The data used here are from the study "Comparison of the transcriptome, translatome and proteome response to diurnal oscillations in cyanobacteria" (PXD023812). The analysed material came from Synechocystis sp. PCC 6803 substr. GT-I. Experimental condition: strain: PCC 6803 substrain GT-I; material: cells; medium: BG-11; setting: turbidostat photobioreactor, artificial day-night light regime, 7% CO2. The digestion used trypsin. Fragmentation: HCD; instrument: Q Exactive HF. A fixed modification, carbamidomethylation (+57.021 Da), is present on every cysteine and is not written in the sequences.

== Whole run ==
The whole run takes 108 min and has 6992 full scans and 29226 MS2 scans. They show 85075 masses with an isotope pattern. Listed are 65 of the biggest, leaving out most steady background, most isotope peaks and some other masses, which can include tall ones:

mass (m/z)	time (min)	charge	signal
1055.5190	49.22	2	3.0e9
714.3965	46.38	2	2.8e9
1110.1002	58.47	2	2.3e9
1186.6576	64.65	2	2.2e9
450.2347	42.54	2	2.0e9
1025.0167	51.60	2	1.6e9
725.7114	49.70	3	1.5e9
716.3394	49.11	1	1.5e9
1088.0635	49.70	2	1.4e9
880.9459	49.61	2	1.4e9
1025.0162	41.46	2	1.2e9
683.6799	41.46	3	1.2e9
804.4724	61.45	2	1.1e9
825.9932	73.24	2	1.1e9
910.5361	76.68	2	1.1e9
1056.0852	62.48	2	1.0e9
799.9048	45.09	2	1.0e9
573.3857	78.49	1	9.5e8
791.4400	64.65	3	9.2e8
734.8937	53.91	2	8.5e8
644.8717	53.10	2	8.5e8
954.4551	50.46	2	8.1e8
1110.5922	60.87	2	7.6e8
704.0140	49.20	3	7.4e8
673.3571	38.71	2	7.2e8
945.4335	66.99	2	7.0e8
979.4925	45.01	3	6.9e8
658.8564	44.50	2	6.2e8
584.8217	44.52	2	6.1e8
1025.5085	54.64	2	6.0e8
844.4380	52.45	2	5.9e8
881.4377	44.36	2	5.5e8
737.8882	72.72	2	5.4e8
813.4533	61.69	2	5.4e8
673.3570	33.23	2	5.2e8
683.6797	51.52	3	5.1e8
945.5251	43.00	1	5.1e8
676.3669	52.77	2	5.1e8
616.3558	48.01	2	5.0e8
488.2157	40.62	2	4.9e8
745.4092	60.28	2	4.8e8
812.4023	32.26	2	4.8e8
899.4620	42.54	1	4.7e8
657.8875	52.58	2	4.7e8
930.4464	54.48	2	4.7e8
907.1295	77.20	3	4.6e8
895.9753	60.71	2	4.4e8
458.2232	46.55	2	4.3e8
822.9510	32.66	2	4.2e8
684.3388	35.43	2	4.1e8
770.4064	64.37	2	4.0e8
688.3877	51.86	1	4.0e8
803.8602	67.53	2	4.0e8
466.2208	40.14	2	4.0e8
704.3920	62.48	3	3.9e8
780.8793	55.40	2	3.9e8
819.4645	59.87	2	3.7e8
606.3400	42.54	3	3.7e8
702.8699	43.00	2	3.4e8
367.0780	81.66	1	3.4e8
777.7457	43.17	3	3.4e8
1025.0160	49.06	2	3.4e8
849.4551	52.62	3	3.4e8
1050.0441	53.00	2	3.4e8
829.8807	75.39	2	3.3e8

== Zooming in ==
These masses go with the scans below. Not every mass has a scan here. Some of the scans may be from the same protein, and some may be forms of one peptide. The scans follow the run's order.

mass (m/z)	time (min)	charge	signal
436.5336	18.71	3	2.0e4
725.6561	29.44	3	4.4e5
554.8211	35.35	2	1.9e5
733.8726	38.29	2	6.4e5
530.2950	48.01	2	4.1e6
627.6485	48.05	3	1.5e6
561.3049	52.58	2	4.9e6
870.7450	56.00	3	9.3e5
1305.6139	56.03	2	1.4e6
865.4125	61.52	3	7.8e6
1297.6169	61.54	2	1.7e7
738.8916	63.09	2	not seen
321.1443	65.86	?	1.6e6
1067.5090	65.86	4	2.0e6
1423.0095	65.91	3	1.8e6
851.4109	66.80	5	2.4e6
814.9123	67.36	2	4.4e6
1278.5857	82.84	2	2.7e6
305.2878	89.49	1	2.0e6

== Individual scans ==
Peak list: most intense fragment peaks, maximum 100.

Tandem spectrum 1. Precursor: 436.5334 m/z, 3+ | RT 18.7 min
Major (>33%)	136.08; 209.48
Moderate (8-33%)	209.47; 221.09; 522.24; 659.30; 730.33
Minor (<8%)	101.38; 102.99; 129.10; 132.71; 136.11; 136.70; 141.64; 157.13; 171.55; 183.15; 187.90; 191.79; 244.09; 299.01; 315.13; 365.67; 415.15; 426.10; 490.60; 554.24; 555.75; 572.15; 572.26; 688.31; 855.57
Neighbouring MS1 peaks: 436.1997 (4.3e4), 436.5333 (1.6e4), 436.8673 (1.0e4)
What each peak is:
mz,ion
129.10,y1-H2O+
136.08,immonium Y
221.09,b2+
244.09,int(GAD)
315.13,int(GADA)
365.67,y7++
522.24,y5+
572.26,y12++
659.30,y6+
730.33,y7+
Peptide candidates:
  YGADAVAHGCTGK selected as M+1 [good, 90%]

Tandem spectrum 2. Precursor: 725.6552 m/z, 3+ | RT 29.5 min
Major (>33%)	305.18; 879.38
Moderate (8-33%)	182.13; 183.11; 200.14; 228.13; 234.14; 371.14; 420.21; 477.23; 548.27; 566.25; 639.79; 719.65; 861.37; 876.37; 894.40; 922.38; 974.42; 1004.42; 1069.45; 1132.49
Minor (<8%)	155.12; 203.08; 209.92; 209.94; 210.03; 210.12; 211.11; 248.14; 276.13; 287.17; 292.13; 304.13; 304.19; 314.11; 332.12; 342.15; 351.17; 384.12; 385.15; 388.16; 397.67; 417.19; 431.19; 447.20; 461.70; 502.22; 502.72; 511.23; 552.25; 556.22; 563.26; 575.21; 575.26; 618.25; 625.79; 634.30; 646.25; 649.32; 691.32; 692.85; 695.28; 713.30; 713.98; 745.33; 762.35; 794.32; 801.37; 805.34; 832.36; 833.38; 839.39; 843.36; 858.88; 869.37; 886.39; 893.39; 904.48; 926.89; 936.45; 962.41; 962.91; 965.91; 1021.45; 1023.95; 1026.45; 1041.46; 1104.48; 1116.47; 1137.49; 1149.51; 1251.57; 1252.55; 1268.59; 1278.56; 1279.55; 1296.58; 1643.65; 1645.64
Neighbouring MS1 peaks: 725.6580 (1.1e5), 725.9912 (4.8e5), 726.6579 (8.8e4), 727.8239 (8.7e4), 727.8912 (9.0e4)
What each peak is: none made
Peptide candidates: unassigned

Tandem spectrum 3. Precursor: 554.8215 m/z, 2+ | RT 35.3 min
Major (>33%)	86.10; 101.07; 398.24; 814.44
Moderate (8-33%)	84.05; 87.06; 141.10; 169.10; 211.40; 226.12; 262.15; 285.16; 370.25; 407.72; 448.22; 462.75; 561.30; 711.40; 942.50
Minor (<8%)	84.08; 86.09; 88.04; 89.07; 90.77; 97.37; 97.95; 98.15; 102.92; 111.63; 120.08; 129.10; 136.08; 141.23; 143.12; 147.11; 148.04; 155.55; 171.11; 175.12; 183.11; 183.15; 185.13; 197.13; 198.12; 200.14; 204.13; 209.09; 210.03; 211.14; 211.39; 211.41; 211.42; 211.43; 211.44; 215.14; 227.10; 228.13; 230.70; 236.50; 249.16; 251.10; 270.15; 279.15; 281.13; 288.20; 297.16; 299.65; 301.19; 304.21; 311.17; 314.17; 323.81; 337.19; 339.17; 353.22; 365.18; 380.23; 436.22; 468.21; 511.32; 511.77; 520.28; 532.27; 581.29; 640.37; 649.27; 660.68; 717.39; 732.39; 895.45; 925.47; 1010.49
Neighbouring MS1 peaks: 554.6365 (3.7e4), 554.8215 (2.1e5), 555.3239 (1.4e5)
What each peak is:
mz,ion
84.05,immonium E-H2O
84.08,immonium K-NH3
86.10,immonium L/I
87.06,immonium N
129.10,y1-H2O+
143.12,a2+
147.11,y1+
171.11,b2+
204.13,y2+
285.16,b3+
301.19,y3+
314.17,int(IAE)
370.25,a4+
380.23,b4-H2O+
398.24,b4+
511.32,y5+
581.29,b6-NH3+
640.37,y6+
711.40,b7+
Peptide candidates:
  LGNIAEIPPGK [firm, 99%]

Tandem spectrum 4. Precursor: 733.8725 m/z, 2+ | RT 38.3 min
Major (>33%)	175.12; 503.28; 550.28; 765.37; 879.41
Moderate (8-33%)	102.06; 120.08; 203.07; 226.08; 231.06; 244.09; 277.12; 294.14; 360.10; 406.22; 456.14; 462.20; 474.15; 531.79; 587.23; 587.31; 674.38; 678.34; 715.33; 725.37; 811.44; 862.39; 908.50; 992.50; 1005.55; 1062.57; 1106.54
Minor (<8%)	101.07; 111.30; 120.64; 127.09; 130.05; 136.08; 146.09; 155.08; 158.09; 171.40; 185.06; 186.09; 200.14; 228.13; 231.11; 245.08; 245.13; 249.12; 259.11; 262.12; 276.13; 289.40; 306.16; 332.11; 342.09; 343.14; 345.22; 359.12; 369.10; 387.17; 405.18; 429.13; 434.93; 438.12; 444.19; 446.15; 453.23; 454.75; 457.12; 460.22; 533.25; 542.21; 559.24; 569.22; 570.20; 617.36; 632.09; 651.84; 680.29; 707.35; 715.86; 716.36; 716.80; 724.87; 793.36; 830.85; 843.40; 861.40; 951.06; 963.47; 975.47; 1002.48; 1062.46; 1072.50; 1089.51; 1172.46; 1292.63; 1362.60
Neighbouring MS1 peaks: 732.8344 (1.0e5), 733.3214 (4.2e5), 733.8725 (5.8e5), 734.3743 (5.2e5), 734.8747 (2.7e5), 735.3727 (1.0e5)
What each peak is:
mz,ion
101.07,immonium Q
102.06,a1+
120.08,immonium F
130.05,b1+
158.09,y1-NH3+
175.12,y1+
249.12,a2+
259.11,b2-H2O+
277.12,b2+
387.17,b3-H2O+
405.18,b3+
406.22,y7++
444.19,b4-H2O+
454.75,y8++
462.20,b4+
503.28,y9++
531.79,y10++
587.31,y11-NH3++
617.36,y5+
674.38,y6+
724.87,parent-H2O++
725.37,parent-NH3++
765.37,a7+
793.36,b7+
811.44,y7+
908.50,y8+
963.47,b9+
1005.55,y9+
1062.57,y10+
1292.63,b12+
Peptide candidates:
  (+27.99)-TFQGPPHGITVER [tentative, 45%]
  T(+27.99)FQGPPHGITVER [tentative, 40%]

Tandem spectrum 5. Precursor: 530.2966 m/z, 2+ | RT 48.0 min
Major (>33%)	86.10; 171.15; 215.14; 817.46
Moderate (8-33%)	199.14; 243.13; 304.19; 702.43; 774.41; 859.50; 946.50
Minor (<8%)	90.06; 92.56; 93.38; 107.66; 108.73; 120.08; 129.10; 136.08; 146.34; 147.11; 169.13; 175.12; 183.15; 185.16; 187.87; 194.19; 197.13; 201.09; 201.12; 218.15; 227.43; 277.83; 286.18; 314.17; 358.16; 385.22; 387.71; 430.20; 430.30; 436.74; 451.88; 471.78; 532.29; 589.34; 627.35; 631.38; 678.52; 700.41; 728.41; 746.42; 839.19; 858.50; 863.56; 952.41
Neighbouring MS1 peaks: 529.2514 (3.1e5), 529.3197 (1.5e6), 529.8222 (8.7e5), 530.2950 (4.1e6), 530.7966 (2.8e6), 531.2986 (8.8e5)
What each peak is:
mz,ion
86.10,immonium L/I
90.06,y1+
120.08,immonium F
169.13,int(PV-CO)
197.13,int(PV)
215.14,a2+
243.13,b2+
286.18,y3+
358.16,b3+
385.22,int(DIR)
387.71,b6++
532.29,int(DIRF)
589.34,y5+
627.35,b5+
702.43,y6+
746.42,a6+
774.41,b6+
817.46,y7+
946.50,y8+
Peptide candidates:
  LEDIRFPVA [firm, 99%]

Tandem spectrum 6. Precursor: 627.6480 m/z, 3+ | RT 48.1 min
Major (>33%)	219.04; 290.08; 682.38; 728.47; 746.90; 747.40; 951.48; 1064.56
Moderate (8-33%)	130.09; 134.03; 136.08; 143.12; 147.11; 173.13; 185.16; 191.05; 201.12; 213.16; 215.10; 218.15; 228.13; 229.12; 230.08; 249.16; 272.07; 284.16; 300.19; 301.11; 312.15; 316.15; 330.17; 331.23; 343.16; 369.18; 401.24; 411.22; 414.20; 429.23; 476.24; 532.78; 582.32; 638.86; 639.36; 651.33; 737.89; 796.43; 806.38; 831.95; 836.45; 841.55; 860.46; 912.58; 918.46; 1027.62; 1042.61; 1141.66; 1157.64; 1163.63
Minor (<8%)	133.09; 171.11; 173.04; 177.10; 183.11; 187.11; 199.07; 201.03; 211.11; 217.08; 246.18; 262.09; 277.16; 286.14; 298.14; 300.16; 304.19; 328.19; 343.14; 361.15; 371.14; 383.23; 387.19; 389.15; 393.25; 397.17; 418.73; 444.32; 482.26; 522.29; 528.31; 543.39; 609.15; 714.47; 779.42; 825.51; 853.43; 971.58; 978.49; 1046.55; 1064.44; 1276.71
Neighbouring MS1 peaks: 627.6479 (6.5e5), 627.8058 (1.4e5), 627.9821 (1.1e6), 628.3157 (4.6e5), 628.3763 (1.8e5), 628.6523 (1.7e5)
What each peak is:
mz,ion
130.09,y1-NH3+
147.11,y1+
228.13,int(GAV)
246.18,y2+
286.14,int(IDG)
298.14,int(VES-H2O)
300.16,int(AVE)
300.19,int(SLV)
312.15,int(ESL-H2O)
316.15,int(VES)
328.19,int(VID)
330.17,int(ESL)
369.18,int(KEE-H2O)
387.19,int(KEE)
393.25,y3+
418.73,y7++
429.23,int(VESL)
476.24,y8++
522.29,y4+
532.78,y9++
582.32,y10++
638.86,y11++
639.36,y11++ isotope
651.33,y5+
682.38,y12++
737.89,y13-H2O++
746.90,y13++
747.40,y13++ isotope
779.42,y6+
796.43,y14++
831.95,y15++
836.45,y7+
860.46,y16++
951.48,y8+
1046.55,y9-H2O+
1064.56,y9+
1163.63,y10+
1276.71,y11+
Peptide candidates:
  CGAVESLVIDGKEEFVK selected as M+1 [good, 90%]

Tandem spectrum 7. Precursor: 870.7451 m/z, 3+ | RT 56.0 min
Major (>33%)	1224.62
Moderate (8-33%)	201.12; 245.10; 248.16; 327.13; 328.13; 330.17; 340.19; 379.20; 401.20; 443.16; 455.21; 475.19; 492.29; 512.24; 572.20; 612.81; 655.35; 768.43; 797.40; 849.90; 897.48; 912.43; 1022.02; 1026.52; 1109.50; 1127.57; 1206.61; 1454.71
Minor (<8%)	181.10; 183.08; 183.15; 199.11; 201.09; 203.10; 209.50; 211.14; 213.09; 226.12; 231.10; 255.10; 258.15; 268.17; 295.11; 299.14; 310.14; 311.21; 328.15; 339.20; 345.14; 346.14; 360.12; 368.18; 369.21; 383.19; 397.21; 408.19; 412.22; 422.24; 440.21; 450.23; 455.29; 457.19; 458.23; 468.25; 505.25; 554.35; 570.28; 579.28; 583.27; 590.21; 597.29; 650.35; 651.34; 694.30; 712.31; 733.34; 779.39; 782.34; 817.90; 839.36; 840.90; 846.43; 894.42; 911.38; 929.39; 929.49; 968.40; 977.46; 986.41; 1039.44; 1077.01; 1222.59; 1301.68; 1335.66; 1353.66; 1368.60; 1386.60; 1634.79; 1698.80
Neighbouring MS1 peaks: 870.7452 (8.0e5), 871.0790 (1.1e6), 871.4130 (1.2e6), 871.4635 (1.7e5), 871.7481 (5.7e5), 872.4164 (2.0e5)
What each peak is:
mz,ion
181.10,y3-H2O++
183.08,int(EA-H2O)
183.15,int(PL-CO)
199.11,int(PT)
201.09,int(EA)
201.12,b2+
203.10,int(TE-CO)
211.14,int(PL)
213.09,int(DP)
226.12,int(AGP)
231.10,int(TE)
245.10,int(PM(+15.99))
248.16,y2+
268.17,int(GPL)
310.14,int(TEP-H2O)
328.13,int(PM(+15.99)T-H2O)
328.15,int(TEP)
330.17,b3+
339.20,int(AGPL)
340.19,int(PLE)
346.14,int(PM(+15.99)T)
360.12,int(DPM(+15.99))
379.20,y3+
383.19,b4-H2O+
397.21,int(GPLE)
401.20,b4+
408.19,int(YLM)
440.21,b5-H2O+
455.21,int(PLED)
457.19,int(EPTE)
458.23,b5+
475.19,int(PM(+15.99)TE)
492.29,y4+
505.25,y8-NH3++
570.28,int(PTEEI)
612.81,y10++
650.35,b7-H2O+
655.35,y5+
733.34,int(PTEEIY)
768.43,y6+
779.39,b8-H2O+
797.40,b8+
817.90,y14-CH4SO++
840.90,y14-H2O++
849.90,y14++
894.42,b9-H2O+
897.48,y7+
912.43,b9+
1026.52,y8+
1077.01,y18++
1127.57,y9+
1206.61,y10-H2O+
1224.62,y10+
1353.66,y11+
1368.60,b13-H2O+
1386.60,b13+
1454.71,y12+
1634.79,y14-CH4SO+
1698.80,y14+
Peptide candidates:
  SIEAGPLEDPM(+15.99)TEPTEEIYLMTK [firm, 99%]

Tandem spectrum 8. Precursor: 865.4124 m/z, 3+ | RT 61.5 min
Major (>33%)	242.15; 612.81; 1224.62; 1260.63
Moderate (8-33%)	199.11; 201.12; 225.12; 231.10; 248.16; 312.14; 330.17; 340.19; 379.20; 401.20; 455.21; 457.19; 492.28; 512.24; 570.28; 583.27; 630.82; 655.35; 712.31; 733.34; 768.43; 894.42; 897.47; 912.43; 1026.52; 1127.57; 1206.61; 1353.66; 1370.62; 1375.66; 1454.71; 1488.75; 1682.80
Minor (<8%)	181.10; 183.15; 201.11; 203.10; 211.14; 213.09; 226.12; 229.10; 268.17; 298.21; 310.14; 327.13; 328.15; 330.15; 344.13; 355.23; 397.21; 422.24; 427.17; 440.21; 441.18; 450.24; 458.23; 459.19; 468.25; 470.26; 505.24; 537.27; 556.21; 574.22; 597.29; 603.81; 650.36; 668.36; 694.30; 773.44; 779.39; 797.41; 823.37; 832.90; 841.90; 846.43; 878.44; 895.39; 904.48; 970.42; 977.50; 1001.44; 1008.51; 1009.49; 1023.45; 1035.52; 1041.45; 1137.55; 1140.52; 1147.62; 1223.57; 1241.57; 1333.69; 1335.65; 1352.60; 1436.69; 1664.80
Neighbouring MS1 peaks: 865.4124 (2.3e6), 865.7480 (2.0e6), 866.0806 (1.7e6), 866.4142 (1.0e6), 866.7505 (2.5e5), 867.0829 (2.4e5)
Against scan 7, the neutral mass is about 16.00 Da lighter. Recurring here: that scan's y6+, y7+, y8+, y9+, y10+, y10++, y11+ and y12+. Moved by the same mass, divided by the ion's charge: scan 7's b13+ to 1370.62, y14+ to 1682.80, y14++ to 841.90.
What each peak is:
mz,ion
181.10,y3-H2O++
183.15,int(PL-CO)
199.11,int(PT)
201.11,int(PM-CO)
201.12,b2+
203.10,int(TE-CO)
211.14,int(PL)
213.09,int(DP)
226.12,int(AGP)
229.10,int(PM)
231.10,int(TE)
248.16,y2+
268.17,int(GPL)
310.14,int(TEP-H2O)
312.14,int(PMT-H2O)
328.15,int(TEP)
330.15,int(PMT)
330.17,b3+
340.19,int(PLE)
344.13,int(DPM)
379.20,y3+
397.21,int(GPLE)
401.20,b4+
440.21,b5-H2O+
455.21,int(PLED)
457.19,int(EPTE)
458.23,b5+
459.19,int(PMTE)
492.28,y4+
505.24,y8-NH3++
537.27,b6-H2O+
570.28,int(PTEEI)
603.81,y10-H2O++
612.81,y10++
650.36,b7-H2O+
655.35,y5+
668.36,b7+
733.34,int(PTEEIY)
768.43,y6+
779.39,b8-H2O+
797.41,b8+
832.90,y14-H2O++
841.90,y14++
894.42,b9-H2O+
897.47,y7+
912.43,b9+
1008.51,y8-H2O+
1009.49,b10+
1026.52,y8+
1127.57,y9+
1140.52,b11+
1206.61,y10-H2O+
1223.57,b12-H2O+
1224.62,y10+
1241.57,b12+
1335.65,y11-H2O+
1352.60,b13-H2O+
1353.66,y11+
1370.62,b13+
1436.69,y12-H2O+
1454.71,y12+
1664.80,y14-H2O+
1682.80,y14+
Peptide candidates:
  SIEAGPLEDPMTEPTEEIYLMTK [firm, 99%]
Further peaks fit a co-eluting peptide: LQIDPQMMAELAEIK [z=2] - b2+ 242.15, b3+ 355.23, b4+ 470.26, y7+ 773.44, y8+ 904.48, y9+ 1035.52, y11+ 1260.63, y12+ 1375.66, y13+ 1488.75

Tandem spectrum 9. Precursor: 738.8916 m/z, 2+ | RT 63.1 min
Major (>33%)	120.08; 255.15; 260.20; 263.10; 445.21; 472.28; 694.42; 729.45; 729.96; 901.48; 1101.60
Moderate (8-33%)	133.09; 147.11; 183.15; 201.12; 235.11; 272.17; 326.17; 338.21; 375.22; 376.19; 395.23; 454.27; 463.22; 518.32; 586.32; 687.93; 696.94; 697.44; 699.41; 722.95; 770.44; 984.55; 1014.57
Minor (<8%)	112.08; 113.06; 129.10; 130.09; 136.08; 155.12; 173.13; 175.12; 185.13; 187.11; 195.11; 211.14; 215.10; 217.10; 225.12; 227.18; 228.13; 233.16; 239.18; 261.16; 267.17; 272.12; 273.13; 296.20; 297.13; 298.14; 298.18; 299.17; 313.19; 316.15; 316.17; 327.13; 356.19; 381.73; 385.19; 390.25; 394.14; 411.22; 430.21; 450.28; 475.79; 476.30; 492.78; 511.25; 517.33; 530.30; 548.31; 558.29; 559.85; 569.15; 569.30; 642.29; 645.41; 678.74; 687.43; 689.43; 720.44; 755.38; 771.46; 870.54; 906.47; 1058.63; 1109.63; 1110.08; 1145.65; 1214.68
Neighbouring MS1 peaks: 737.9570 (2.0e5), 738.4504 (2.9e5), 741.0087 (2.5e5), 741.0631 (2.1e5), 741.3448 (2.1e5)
What each peak is:
mz,ion
120.08,immonium F
129.10,y1-H2O+
130.09,y1-NH3+
147.11,y1+
173.13,int(IS-CO)
185.13,int(AL)
201.12,int(IS)
228.13,int(LN)
235.11,a2+
260.20,y2+
263.10,b2+
298.14,int(DIS-H2O)
299.17,int(ALN)
316.15,int(DIS)
316.17,int(IMA)
326.17,int(PN(+0.98)L)
327.13,int(NPN(+0.98))
375.22,y3+
376.19,b3+
430.21,int(MALN)
445.21,b4-H2O+
454.27,y4-H2O+
463.22,b4+
472.28,y4+
558.29,b5-H2O+
569.30,y5-NH3+
586.32,y5+
699.41,y6+
770.44,y7+
901.48,y8+
1014.57,y9+
1101.60,y10+
1214.68,y11+
Peptide candidates:
  FDISIMALNPN(+0.98)LK [firm, 99%]

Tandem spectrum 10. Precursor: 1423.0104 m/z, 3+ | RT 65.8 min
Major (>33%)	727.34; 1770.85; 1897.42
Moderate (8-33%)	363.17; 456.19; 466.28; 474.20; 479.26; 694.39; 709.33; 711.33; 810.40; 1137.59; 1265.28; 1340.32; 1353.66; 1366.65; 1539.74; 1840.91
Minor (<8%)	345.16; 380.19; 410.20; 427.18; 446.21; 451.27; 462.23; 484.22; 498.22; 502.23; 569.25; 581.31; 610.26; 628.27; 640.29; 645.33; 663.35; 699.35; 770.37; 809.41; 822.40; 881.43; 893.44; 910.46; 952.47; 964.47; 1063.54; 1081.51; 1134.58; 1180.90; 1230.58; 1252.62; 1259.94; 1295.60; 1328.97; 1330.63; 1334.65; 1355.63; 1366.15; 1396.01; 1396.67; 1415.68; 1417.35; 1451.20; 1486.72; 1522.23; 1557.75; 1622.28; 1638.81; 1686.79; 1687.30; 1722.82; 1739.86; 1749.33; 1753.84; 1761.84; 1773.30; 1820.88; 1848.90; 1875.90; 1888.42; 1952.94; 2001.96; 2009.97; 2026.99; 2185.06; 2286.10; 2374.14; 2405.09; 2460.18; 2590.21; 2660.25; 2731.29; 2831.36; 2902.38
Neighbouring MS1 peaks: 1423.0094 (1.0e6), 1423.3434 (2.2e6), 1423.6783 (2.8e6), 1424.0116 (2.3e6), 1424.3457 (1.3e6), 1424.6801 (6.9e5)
What each peak is:
mz,ion
380.19,int(PQPG)
410.20,b4-CH4SO+
427.18,int(PAEE)
446.21,a4+
456.19,b4-H2O+
466.28,y3+
474.20,b4+
479.26,int(PQPGV)
498.22,int(PAEEA)
502.23,int(VWTD)
569.25,int(PAEEAA)
581.31,y4+
610.26,b6-H2O+
628.27,b6+
663.35,b7-CH4SO+
694.39,y5+
699.35,a7+
709.33,b7-H2O+
727.34,b7+
770.37,y12++
809.41,y6+
893.44,y7-NH3+
910.46,y7+
1137.59,y9+
1230.58,y21++
1252.62,y10+
1295.60,b13+
1330.63,y23++
1340.32,y38+++
1353.66,y11+
1366.15,y24++
1366.65,y24++ isotope
1415.68,y25++
1451.20,y26++
1486.72,y27++
1522.23,y28++
1539.74,y12+
1557.75,y29++
1622.28,y30++
1638.81,y13+
1686.79,y31++
1687.30,y31++ isotope
1722.82,y14-NH3+
1739.86,y14+
1761.84,y33-H2O++
1770.85,y33++
1840.91,y15+
1848.90,y35++
1888.42,y36-H2O++
1897.42,y36++
1952.94,y37-NH3++
2009.97,y38++
2026.99,y16+
2185.06,y18+
2286.10,y19+
2460.18,y21+
2660.25,y23+
2731.29,y24+
Peptide candidates:
  M(+15.99)TPQPGVPAEEAAAAVAAESSTGTWTTVWTDNLTDLDRYK [firm, 99%]

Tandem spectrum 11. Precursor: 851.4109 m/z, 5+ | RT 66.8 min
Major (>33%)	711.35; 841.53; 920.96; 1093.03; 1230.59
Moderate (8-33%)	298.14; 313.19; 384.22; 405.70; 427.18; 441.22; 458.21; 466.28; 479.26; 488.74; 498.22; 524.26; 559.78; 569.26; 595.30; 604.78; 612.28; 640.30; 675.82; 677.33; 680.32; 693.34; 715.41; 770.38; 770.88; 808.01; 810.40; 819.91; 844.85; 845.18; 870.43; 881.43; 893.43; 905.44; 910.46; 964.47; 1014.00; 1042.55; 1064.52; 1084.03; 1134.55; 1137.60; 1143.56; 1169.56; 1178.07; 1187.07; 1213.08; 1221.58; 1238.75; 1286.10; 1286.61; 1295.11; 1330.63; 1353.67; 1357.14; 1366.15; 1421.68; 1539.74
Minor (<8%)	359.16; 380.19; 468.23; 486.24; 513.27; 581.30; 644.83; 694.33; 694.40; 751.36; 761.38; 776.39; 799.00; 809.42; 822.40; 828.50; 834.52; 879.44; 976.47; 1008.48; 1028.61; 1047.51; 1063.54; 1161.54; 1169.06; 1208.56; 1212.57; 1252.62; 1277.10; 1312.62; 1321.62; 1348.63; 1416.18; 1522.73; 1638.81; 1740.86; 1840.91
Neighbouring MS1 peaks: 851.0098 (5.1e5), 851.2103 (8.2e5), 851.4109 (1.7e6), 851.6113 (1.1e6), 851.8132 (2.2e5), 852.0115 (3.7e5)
What each peak is:
mz,ion
298.14,int(PAE)
313.19,int(AAAV)
359.16,int(AAES)
380.19,int(PQPG)
427.18,int(PAEE)
458.21,b4+
466.28,y3+
479.26,int(PQPGV)
498.22,int(PAEEA)
569.26,int(PAEEAA)
581.30,y4+
612.28,b6+
677.33,y11++
693.34,b7-H2O+
711.35,b7+
761.38,y12-H2O++
770.38,y12++
770.88,y12++ isotope
809.42,y6+
819.91,y13++
870.43,y14++
879.44,b9+
893.43,y7-NH3+
910.46,y7+
920.96,y15++
1008.48,b10+
1014.00,y16++
1064.52,y17++
1084.03,y18-H2O++
1093.03,y18++
1134.55,y19-H2O++
1143.56,y19++
1178.07,y20-H2O++
1187.07,y20++
1208.56,b12+
1221.58,y21-H2O++
1230.59,y21++
1252.62,y10+
1286.10,y22-H2O++
1286.61,y22-NH3++
1295.11,y22++
1321.62,y23-H2O++
1330.63,y23++
1353.67,y11+
1357.14,y24-H2O++
1366.15,y24++
1421.68,b15+
1539.74,y12+
1638.81,y13+
1840.91,y15+
Peptide candidates:
  MTPQPGVPAEEAAAAVAAESSTGTWTTVWTDNLTDLDRYK selected as M+2 [firm, 99%]

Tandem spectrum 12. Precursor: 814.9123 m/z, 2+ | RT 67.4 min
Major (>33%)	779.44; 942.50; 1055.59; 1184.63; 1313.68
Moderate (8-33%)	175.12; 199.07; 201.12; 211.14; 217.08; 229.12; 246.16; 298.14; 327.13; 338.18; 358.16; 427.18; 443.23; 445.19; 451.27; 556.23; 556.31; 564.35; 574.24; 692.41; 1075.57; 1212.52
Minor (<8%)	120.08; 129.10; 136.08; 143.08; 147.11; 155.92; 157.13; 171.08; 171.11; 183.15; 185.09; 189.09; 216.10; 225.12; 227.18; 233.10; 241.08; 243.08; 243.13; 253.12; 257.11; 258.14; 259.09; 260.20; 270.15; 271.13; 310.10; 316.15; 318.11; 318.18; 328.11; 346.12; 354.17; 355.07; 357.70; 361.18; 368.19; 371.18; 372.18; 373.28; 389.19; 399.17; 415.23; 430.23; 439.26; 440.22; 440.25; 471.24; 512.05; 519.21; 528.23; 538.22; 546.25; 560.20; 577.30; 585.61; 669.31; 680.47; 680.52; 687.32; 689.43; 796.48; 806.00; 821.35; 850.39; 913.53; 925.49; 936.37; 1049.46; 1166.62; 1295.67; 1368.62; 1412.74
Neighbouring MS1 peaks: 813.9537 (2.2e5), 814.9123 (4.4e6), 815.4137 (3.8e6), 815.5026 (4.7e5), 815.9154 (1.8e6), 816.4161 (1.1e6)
What each peak is:
mz,ion
136.08,immonium Y
175.12,y1+
189.09,a2+
199.07,b2-H2O+
201.12,int(TV)
216.10,int(SQ)
217.08,b2+
225.12,int(EI-H2O)
227.18,int(LI)
229.12,int(VE)
241.08,int(EE-H2O)
243.13,int(EI)
259.09,int(EE)
298.14,b3-H2O+
316.15,b3+
338.18,y2+
354.17,int(EEI-H2O)
358.16,int(VEE)
372.18,int(EEI)
427.18,b4-H2O+
445.19,b4+
451.27,y3+
471.24,int(VEEI)
556.23,b5-H2O+
564.35,y4+
574.24,b5+
669.31,b6-H2O+
687.32,b6+
692.41,y5+
779.44,y6+
850.39,b7+
925.49,y7-NH3+
942.50,y7+
1055.59,y8+
1166.62,y9-H2O+
1184.63,y9+
1295.67,y10-H2O+
1313.68,y10+
1412.74,y11+
Peptide candidates:
  N(+0.98)TVEEIYSQLIYR [firm, 99%]

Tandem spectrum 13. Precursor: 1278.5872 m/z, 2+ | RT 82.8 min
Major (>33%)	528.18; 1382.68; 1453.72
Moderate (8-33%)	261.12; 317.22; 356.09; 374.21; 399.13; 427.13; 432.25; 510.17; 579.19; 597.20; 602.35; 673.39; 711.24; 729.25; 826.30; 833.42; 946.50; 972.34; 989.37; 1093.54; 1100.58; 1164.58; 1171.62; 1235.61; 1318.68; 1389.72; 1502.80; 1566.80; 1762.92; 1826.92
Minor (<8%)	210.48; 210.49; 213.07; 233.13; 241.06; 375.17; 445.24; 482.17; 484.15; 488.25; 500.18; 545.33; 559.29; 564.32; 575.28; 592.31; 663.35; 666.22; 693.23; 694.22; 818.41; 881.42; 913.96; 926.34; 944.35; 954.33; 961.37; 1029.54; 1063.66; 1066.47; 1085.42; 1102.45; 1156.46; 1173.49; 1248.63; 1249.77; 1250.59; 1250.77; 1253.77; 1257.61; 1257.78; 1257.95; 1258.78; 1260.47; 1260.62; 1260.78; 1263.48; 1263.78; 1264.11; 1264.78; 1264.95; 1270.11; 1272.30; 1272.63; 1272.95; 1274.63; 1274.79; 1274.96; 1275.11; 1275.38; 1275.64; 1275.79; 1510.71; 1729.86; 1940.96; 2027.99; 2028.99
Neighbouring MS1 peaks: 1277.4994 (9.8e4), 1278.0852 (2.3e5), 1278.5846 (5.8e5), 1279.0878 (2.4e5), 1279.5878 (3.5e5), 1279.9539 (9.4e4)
What each peak is: none made
Peptide candidates: no peptide assigned

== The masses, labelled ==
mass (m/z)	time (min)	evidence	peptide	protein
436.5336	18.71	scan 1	YGADAVAHGCTGK selected as M+1	argG
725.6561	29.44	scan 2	unknown	-
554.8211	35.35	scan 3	LGNIAEIPPGK	Slr1273 protein (P74185)
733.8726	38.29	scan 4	(+27.99)-TFQGPPHGITVER (site uncertain)	cbbL
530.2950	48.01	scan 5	LEDIRFPVA	cbbL
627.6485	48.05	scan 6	CGAVESLVIDGKEEFVK selected as M+1	argG
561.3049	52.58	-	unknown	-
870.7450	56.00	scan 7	SIEAGPLEDPM(+15.99)TEPTEEIYLMTK	argG
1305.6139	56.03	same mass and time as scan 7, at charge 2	SIEAGPLEDPM(+15.99)TEPTEEIYLMTK	argG
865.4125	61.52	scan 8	SIEAGPLEDPMTEPTEEIYLMTK	argG
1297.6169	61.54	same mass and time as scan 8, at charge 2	SIEAGPLEDPMTEPTEEIYLMTK	argG
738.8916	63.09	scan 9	FDISIMALNPN(+0.98)LK	argG
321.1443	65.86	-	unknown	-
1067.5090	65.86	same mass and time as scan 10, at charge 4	M(+15.99)TPQPGVPAEEAAAAVAAESSTGTWTTVWTDNLTDLDRYK	cbbL
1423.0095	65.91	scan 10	M(+15.99)TPQPGVPAEEAAAAVAAESSTGTWTTVWTDNLTDLDRYK	cbbL
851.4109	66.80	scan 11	MTPQPGVPAEEAAAAVAAESSTGTWTTVWTDNLTDLDRYK selected as M+2	cbbL
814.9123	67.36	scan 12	N(+0.98)TVEEIYSQLIYR	argG
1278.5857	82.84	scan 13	unknown	-
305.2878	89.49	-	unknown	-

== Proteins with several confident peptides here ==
- Scans 1, 6, 7, 8, 9 and 12: 5 peptides of Argininosuccinate synthase (argG, P77973). These scans cover residues 56-72, 111-123, 130-142, 186-208 and 303-315 of its 400 residues.
- Scans 4, 5, 10 and 11: 3 peptides of Ribulose bisphosphate carboxylase large chain (cbbL, P54205). These scans cover residues 37-76, 130-138 and 142-154 of its 470 residues.